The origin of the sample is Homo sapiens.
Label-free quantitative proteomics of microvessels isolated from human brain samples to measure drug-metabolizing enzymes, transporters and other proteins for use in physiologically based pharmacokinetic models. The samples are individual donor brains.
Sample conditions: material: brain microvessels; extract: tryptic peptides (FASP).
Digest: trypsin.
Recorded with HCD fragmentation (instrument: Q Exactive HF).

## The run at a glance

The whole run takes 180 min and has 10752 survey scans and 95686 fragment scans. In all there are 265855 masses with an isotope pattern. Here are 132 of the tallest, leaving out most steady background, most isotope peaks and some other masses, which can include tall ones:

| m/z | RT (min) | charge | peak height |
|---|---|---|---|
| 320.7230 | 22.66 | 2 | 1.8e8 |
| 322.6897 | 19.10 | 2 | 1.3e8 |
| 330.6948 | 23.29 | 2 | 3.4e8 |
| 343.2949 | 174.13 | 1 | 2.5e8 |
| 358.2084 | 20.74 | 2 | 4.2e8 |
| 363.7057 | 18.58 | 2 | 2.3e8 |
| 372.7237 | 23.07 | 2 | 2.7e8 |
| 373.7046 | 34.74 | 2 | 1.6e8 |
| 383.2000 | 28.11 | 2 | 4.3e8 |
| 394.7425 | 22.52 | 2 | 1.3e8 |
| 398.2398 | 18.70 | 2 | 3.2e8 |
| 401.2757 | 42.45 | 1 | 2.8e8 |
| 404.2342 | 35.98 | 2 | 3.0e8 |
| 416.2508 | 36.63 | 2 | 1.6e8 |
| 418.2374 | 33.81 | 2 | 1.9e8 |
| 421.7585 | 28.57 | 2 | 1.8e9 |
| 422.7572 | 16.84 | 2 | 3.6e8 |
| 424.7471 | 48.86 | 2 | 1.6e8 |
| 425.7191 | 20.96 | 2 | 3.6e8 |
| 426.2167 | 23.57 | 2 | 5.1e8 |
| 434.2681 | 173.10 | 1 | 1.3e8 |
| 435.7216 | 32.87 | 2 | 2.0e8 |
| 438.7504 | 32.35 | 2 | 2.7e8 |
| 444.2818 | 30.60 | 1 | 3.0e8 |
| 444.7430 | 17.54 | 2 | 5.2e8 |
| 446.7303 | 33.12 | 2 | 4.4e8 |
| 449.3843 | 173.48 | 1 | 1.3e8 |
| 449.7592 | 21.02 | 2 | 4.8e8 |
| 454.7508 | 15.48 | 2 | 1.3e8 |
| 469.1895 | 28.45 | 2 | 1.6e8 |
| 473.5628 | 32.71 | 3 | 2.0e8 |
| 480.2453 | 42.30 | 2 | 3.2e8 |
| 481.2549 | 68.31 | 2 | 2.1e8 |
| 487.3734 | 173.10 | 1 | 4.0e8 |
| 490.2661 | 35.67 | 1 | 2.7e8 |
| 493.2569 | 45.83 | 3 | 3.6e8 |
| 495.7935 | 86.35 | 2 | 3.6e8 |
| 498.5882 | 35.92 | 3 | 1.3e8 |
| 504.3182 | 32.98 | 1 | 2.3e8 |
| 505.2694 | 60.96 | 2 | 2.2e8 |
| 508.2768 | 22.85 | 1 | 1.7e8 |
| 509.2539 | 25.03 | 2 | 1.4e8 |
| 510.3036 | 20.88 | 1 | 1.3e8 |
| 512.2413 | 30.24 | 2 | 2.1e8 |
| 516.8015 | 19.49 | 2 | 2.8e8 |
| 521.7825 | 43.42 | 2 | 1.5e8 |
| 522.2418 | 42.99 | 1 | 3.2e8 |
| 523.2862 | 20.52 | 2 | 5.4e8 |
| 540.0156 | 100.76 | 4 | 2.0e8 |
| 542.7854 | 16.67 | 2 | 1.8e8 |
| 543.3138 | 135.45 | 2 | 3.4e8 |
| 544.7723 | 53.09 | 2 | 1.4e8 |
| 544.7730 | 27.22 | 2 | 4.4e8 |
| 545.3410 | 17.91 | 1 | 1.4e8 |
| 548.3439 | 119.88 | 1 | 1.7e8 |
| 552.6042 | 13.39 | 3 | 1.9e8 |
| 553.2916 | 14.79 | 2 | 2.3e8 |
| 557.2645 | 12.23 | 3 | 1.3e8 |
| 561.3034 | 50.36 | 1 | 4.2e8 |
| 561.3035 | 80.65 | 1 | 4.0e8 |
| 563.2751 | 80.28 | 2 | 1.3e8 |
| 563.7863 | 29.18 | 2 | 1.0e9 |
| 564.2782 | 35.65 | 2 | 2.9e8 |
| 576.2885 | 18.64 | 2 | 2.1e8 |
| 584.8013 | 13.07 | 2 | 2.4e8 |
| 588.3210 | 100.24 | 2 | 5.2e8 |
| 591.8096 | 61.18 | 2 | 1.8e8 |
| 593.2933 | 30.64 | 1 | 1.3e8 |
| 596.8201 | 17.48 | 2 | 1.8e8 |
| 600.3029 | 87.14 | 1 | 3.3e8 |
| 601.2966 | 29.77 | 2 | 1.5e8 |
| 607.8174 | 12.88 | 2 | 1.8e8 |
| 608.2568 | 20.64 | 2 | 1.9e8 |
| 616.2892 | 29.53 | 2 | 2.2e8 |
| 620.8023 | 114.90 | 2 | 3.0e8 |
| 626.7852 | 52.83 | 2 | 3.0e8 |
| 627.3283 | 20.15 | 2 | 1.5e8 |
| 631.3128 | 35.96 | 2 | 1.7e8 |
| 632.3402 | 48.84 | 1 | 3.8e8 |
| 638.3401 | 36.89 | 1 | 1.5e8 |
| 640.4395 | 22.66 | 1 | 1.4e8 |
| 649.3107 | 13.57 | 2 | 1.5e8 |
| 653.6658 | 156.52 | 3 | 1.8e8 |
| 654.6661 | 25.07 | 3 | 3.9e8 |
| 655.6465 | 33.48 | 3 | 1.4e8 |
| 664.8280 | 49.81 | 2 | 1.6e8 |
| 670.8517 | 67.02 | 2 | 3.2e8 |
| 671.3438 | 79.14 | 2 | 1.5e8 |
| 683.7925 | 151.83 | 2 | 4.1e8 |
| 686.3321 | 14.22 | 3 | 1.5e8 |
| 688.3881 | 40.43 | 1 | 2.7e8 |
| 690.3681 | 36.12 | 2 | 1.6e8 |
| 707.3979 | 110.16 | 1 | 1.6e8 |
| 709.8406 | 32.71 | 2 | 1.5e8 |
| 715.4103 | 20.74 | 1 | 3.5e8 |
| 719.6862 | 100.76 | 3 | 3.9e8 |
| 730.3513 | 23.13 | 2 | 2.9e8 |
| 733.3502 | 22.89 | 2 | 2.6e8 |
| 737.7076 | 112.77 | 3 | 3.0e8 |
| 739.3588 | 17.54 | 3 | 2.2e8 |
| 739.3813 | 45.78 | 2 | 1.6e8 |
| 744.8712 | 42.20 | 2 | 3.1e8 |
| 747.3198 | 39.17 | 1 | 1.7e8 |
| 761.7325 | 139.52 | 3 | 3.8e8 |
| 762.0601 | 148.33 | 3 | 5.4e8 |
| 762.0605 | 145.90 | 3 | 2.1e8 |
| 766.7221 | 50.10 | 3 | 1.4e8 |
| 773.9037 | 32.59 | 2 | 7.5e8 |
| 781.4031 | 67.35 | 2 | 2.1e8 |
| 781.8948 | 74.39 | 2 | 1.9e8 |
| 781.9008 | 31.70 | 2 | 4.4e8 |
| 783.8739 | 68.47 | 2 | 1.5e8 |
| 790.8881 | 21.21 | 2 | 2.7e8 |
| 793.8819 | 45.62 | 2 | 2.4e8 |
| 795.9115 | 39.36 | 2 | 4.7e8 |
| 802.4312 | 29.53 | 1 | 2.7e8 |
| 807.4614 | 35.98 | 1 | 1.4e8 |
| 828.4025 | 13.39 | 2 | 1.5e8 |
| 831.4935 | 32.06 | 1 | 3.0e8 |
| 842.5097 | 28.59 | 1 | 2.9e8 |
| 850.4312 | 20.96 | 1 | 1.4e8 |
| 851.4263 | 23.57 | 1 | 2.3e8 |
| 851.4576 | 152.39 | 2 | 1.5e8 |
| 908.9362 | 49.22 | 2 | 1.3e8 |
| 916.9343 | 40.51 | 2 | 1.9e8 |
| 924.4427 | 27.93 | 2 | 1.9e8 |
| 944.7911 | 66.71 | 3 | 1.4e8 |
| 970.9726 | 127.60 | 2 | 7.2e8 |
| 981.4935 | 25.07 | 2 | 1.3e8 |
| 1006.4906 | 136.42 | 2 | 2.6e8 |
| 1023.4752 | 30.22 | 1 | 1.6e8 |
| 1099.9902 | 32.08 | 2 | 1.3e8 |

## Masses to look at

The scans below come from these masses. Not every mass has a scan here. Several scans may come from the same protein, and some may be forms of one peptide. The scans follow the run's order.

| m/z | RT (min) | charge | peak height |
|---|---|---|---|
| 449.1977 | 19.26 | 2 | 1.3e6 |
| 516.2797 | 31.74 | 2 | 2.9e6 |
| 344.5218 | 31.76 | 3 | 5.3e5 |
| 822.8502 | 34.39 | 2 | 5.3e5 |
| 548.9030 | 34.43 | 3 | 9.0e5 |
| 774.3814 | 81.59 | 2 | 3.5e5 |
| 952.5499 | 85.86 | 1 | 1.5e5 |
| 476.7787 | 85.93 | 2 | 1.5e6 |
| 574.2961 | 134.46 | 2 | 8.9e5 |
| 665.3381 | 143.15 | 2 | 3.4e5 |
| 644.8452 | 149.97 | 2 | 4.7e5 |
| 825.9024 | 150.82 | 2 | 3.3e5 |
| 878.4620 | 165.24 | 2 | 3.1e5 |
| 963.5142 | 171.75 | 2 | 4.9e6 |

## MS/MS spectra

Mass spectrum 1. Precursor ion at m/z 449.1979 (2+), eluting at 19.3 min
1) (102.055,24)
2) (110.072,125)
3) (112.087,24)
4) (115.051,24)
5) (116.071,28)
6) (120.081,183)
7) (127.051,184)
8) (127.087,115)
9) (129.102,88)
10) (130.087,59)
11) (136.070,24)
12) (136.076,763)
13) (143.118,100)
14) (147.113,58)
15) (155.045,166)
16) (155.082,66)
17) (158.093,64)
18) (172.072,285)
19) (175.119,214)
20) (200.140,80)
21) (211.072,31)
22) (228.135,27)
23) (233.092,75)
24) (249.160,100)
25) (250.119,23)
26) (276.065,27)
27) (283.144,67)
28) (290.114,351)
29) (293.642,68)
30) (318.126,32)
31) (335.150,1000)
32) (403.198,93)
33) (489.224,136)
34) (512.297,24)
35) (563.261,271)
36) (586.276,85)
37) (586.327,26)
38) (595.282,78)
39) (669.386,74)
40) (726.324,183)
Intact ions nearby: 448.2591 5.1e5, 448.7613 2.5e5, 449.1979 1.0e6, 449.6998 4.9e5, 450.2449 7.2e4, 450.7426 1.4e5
Peptide candidates:
1. GNYLDC[+57.0215]R (0.90)
From: Serine protease 23 (PRSS23, O95084)
Peak assignments: 175.119 y1, 335.150 y2, 563.261 y4, 726.324 y5, 172.072 b2, 158.093 y1-NH3, 318.126 y2-NH3, 155.045 b2-NH3, 276.065 internal DC[+57.0215], 112.087 imm(R-NH3), 136.076 imm(Y)

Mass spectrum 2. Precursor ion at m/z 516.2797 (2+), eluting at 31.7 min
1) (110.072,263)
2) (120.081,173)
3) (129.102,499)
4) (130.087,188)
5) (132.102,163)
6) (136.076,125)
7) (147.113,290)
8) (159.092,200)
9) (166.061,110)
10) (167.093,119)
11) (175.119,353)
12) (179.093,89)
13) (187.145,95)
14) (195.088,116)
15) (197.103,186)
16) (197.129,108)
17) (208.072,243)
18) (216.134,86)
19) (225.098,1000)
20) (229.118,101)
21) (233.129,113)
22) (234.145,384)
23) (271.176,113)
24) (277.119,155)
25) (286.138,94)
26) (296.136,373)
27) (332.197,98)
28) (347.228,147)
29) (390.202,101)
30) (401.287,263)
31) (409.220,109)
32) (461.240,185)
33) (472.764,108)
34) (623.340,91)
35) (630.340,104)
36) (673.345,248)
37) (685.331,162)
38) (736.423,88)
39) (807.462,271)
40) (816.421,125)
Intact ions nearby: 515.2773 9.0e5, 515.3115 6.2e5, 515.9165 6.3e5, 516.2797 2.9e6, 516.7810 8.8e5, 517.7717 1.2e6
Peptide candidates:
1. SHALFEISK (0.99)
From: Caveolin-2 (CAV2, P51636)
Peak assignments: 147.113 y1, 234.145 y2, 347.228 y3, 623.340 y5, 736.423 y6, 807.462 y7, 472.764 y8(2+), 225.098 b2, 296.136 b3, 409.220 b4, 685.331 b6, 129.102 y1-H2O, 130.087 y1-NH3, 216.134 y2-H2O, 197.103 a2, 277.119 internal FE, 332.197 internal ALF, 390.202 internal LFE, 461.240 internal ALFE, 110.072 imm(H), 120.081 imm(F)

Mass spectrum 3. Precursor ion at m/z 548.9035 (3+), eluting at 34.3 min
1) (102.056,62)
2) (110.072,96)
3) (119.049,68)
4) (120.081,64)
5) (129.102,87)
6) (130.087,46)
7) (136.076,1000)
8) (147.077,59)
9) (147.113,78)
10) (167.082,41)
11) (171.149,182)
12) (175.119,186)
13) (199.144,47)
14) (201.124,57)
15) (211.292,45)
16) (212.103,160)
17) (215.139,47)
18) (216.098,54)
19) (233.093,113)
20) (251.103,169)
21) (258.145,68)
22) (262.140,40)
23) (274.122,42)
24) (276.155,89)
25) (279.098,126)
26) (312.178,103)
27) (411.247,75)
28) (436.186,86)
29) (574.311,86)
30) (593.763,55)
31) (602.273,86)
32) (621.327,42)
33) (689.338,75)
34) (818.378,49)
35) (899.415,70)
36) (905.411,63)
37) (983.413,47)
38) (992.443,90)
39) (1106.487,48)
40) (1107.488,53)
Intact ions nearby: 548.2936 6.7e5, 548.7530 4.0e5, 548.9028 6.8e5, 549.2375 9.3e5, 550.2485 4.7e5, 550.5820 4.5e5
Peptide candidates:
1. YDYPNSSEDYVHR (0.99)
From: Probable ATP-dependent RNA helicase DDX17 (DDX17, Q92841)
Peak assignments: 175.119 y1, 312.178 y2, 411.247 y3, 574.311 y4, 689.338 y5, 818.378 y6, 905.411 y7, 992.443 y8, 1106.487 y9, 602.273 y10(2+), 279.098 b2, 593.763 y10-NH3(2+), 251.103 a2, 212.103 internal PN, 102.056 imm(E), 110.072 imm(H), 136.076 imm(Y), 1107.488 y9 isotope

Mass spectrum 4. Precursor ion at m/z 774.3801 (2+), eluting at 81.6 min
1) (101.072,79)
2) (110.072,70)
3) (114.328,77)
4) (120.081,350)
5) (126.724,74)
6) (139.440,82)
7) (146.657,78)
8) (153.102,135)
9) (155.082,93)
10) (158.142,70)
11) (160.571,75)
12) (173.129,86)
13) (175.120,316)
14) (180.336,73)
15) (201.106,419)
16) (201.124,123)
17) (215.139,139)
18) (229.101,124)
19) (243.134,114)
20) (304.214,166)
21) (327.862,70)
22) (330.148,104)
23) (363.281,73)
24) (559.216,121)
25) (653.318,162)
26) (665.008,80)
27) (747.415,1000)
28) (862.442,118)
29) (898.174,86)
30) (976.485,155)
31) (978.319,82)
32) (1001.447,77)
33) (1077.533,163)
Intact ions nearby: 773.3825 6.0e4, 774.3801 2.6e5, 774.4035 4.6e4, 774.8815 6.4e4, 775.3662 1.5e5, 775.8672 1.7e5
Peptide candidates:
1. LEPMTNDPVNYVR (0.99)
From: 26S proteasome non-ATPase regulatory subunit 1 (PSMD1, Q99460)
Peak assignments: 175.120 y1, 747.415 y6, 862.442 y7, 976.485 y8, 1077.533 y9, 653.318 y11(2+), 243.134 b2, 215.139 a2, 201.106 internal PM-CO, 229.101 internal PM, 330.148 internal PMT, 559.216 internal PMTND

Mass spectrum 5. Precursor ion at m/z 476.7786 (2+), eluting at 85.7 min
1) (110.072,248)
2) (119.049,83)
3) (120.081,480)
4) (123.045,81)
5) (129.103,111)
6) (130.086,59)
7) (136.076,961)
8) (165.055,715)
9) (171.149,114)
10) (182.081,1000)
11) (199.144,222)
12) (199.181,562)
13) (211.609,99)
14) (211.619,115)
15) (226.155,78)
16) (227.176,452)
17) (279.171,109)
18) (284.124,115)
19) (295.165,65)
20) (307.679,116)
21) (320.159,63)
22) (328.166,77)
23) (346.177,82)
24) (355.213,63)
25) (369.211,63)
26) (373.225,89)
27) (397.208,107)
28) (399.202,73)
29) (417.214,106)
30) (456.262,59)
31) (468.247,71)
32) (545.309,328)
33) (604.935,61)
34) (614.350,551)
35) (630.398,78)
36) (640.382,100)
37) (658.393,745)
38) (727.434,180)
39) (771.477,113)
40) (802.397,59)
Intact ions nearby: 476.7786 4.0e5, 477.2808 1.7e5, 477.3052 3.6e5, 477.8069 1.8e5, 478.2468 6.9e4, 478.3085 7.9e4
Peptide candidates:
1. KPFTAILY (0.99)
From: Alkaline phosphatase, tissue-nonspecific isozyme (ALPL, P05186)
Peak assignments: 182.081 y1, 295.165 y2, 226.155 b2, 373.225 b3, 545.309 b5, 658.393 b6, 771.477 b7, 355.213 b3-H2O, 456.262 b4-H2O, 640.382 b6-H2O, 630.398 a6, 199.181 internal IL-CO, 227.176 internal IL, 320.159 internal FTA, 328.166 internal PFT-H2O, 346.177 internal PFT, 417.214 internal PFTA, 120.081 imm(F), 136.076 imm(Y)

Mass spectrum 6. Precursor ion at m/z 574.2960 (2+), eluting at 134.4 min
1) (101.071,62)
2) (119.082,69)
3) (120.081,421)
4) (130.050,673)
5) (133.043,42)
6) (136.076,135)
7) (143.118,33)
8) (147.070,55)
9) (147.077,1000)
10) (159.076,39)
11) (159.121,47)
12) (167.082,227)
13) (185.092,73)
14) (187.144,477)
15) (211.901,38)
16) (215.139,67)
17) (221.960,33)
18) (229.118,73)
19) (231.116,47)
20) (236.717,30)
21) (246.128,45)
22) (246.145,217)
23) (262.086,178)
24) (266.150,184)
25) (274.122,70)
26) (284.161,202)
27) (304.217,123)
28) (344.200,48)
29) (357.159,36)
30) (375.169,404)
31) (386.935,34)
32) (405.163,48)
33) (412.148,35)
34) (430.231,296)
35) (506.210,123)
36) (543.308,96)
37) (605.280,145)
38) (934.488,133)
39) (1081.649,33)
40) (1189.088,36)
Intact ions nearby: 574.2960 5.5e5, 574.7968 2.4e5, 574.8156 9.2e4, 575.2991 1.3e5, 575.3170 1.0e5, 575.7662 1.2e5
Peptide candidates:
1. TC[+57.0215]LMVLPSVQ (0.99)
From: Caveolin-2 (CAV2, P51636)
Peak assignments: 147.077 y1, 246.145 y2, 430.231 y4, 262.086 b2, 375.169 b3, 506.210 b4, 605.280 b5, 130.050 y1-NH3, 229.118 y2-NH3, 357.159 b3-H2O, 167.082 internal PS-H2O, 185.092 internal PS, 231.116 internal MV, 246.128 internal C[+57.0215]L-CO, 266.150 internal PSV-H2O, 274.122 internal C[+57.0215]L, 284.161 internal PSV, 344.200 internal LMV, 405.163 internal C[+57.0215]LM, 101.071 imm(Q), 133.043 imm(C(cam))

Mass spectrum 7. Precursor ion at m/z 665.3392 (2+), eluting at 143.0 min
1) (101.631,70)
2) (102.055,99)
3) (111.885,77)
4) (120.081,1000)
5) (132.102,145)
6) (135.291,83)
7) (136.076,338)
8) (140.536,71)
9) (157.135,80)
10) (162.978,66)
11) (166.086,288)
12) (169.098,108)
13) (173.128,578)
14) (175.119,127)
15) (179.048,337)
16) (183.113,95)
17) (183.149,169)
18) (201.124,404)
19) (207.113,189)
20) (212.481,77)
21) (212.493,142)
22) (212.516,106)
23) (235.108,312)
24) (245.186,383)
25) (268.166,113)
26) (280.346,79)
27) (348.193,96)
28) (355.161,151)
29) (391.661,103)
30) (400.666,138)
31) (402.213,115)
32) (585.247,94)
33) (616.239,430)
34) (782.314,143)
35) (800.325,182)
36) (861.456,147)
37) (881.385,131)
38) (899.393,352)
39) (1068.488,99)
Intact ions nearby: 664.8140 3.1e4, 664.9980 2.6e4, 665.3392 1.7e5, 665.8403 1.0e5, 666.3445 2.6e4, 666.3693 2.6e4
Peptide candidates:
1. TPEQC[+57.0215]PSVVSLL (0.90)
From: 26S proteasome non-ATPase regulatory subunit 1 (PSMD1, Q99460)
Peak assignments: 132.102 y1, 245.186 y2, 616.239 b5, 800.325 b7, 899.393 b8, 782.314 b7-H2O, 881.385 b8-H2O, 355.161 internal PEQ, 102.055 imm(E)

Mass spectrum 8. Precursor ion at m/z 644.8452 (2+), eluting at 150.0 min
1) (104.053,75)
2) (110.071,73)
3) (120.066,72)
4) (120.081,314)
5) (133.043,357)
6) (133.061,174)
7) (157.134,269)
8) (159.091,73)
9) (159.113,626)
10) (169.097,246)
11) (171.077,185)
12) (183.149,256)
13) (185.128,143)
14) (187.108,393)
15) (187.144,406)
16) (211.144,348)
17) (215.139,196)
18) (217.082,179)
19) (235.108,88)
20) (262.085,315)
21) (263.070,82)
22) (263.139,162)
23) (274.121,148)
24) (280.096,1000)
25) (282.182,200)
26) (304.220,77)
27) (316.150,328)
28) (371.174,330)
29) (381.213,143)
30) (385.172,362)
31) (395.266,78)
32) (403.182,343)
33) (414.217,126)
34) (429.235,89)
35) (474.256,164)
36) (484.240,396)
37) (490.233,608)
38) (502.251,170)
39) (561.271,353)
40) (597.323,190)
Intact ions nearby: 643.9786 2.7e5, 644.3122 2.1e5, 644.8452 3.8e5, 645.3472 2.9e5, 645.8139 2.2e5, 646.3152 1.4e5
Peptide candidates:
1. SVTDVIIAPLC[+57.0215]T (0.99)
From: Caveolin-2 (CAV2, P51636)
Peak assignments: 120.066 y1, 280.096 y2, 490.233 y4, 561.271 y5, 187.108 b2, 403.182 b4, 502.251 b5, 262.085 y2-H2O, 169.097 b2-H2O, 385.172 b4-H2O, 484.240 b5-H2O, 597.323 b6-H2O, 159.113 a2, 474.256 a5, 157.134 internal IA-CO, 183.149 internal PL-CO, 185.128 internal IA, 211.144 internal PL, 217.082 internal TD, 274.121 internal LC[+57.0215], 282.182 internal IAP, 316.150 internal VTD, 371.174 internal PLC[+57.0215], 395.266 internal IIAP, 429.235 internal TDVI, 133.043 imm(C(cam))

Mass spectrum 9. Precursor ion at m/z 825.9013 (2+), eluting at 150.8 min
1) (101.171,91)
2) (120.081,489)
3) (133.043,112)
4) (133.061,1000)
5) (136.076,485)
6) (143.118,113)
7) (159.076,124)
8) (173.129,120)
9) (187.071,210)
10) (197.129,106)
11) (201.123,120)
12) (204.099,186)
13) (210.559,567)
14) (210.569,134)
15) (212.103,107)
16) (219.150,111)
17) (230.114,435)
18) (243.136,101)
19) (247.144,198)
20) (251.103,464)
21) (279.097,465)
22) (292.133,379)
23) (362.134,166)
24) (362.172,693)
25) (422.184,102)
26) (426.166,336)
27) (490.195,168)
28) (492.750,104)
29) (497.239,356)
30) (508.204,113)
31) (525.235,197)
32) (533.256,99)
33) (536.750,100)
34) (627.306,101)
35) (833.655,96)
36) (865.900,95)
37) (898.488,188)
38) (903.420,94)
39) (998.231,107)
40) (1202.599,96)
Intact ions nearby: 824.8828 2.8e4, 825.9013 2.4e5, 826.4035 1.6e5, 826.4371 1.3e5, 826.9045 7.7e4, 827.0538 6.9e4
Peptide candidates:
1. DYTQINVGNLELSAN (0.85)
2. something unlisted (0.15)
From: Probable ATP-dependent RNA helicase DDX17 (DDX17, Q92841)
Peak assignments: 133.061 y1, 204.099 y2, 533.256 y5, 279.097 b2, 508.204 b4, 187.071 y2-NH3, 362.134 b3-H2O, 490.195 b4-H2O, 251.103 a2, 136.076 imm(Y)

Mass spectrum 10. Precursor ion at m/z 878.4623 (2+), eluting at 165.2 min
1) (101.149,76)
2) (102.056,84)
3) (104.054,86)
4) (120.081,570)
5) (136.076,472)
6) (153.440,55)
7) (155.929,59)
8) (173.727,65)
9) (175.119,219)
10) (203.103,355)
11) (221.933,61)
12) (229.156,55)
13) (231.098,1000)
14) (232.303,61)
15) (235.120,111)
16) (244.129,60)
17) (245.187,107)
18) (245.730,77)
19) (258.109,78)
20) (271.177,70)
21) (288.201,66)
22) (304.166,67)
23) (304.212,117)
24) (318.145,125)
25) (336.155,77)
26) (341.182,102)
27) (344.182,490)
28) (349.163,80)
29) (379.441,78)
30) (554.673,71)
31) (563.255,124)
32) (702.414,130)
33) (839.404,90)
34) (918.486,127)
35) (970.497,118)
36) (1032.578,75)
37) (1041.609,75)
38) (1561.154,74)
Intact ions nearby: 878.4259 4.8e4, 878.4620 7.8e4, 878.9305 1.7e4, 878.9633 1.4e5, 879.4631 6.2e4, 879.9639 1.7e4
Peptide candidates:
1. TELLTLDPHNVDYLL (0.55)
2. something unlisted (0.45)
From: Alkaline phosphatase, tissue-nonspecific isozyme (ALPL, P05186), if the peptide is right
Peak assignments: 245.187 y2, 970.497 y8, 231.098 b2, 344.182 b3, 203.103 a2, 235.120 internal PH, 349.163 internal PHN, 563.255 internal PHNVD, 102.056 imm(E), 136.076 imm(Y)

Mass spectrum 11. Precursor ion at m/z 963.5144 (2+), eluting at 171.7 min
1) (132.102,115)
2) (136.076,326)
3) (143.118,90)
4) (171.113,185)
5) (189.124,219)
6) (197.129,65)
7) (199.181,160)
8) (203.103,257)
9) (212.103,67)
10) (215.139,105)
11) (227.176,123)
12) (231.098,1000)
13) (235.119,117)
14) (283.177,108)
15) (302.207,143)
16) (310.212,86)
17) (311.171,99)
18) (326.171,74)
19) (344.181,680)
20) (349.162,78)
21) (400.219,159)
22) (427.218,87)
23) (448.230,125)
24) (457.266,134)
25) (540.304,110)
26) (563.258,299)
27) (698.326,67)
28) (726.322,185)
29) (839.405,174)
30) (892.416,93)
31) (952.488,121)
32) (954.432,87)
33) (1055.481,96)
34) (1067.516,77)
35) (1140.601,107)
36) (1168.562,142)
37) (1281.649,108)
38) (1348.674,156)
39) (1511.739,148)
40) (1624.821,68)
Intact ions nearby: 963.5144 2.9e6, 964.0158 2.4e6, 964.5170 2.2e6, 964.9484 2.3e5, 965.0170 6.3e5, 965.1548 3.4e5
Peptide candidates:
1. TELLTLDPHNVDYLLGL (0.99)
From: Alkaline phosphatase, tissue-nonspecific isozyme (ALPL, P05186)
Peak assignments: 132.102 y1, 189.124 y2, 302.207 y3, 1140.601 y10, 231.098 b2, 344.181 b3, 457.266 b4, 1348.674 b12, 1511.739 b13, 1624.821 b14, 171.113 y2-H2O, 326.171 b3-H2O, 540.304 b5-H2O, 203.103 a2, 197.129 internal LT-H2O, 199.181 internal LL-CO, 215.139 internal LT, 227.176 internal LL, 235.119 internal PH, 349.162 internal PHN, 427.218 internal TLDP, 448.230 internal PHNV, 563.258 internal PHNVD, 726.322 internal PHNVDY, 136.076 imm(Y)

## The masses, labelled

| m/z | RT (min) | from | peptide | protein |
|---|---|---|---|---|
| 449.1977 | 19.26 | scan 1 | GNYLDC[+57.0215]R | PRSS23 |
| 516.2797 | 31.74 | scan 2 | SHALFEISK | CAV2 |
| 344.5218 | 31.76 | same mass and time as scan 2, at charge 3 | SHALFEISK | CAV2 |
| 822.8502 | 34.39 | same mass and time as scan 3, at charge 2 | YDYPNSSEDYVHR | DDX17 |
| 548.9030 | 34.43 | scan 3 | YDYPNSSEDYVHR | DDX17 |
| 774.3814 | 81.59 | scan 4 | LEPMTNDPVNYVR | PSMD1 |
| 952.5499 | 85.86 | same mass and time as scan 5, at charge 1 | KPFTAILY | ALPL |
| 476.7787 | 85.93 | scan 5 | KPFTAILY | ALPL |
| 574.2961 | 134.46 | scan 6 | TC[+57.0215]LMVLPSVQ | CAV2 |
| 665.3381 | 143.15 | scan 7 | TPEQC[+57.0215]PSVVSLL | PSMD1 |
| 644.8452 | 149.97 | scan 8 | SVTDVIIAPLC[+57.0215]T | CAV2 |
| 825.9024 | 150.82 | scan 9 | DYTQINVGNLELSAN | DDX17 |
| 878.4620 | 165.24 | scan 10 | TELLTLDPHNVDYLL (uncertain) | ALPL, if the peptide is right |
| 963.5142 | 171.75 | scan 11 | TELLTLDPHNVDYLLGL | ALPL |

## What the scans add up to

- Scans 2, 6 and 8: 3 peptides of Caveolin-2 (CAV2, P51636). These scans cover residues 73-81, 121-130 and 135-146 of its 162 residues.
- Scans 3 and 9: 2 peptides of Probable ATP-dependent RNA helicase DDX17 (DDX17, Q92841). These scans cover residues 373-387 and 493-505 of its 729 residues.
- Scans 4 and 7: 2 peptides of 26S proteasome non-ATPase regulatory subunit 1 (PSMD1, Q99460). These scans cover residues 629-640 and 672-684 of its 953 residues.
- Scans 5 and 11: 2 peptides of Alkaline phosphatase, tissue-nonspecific isozyme (ALPL, P05186). These scans cover residues 273-289 and 408-415 of its 524 residues. Scan 10 may belong here too.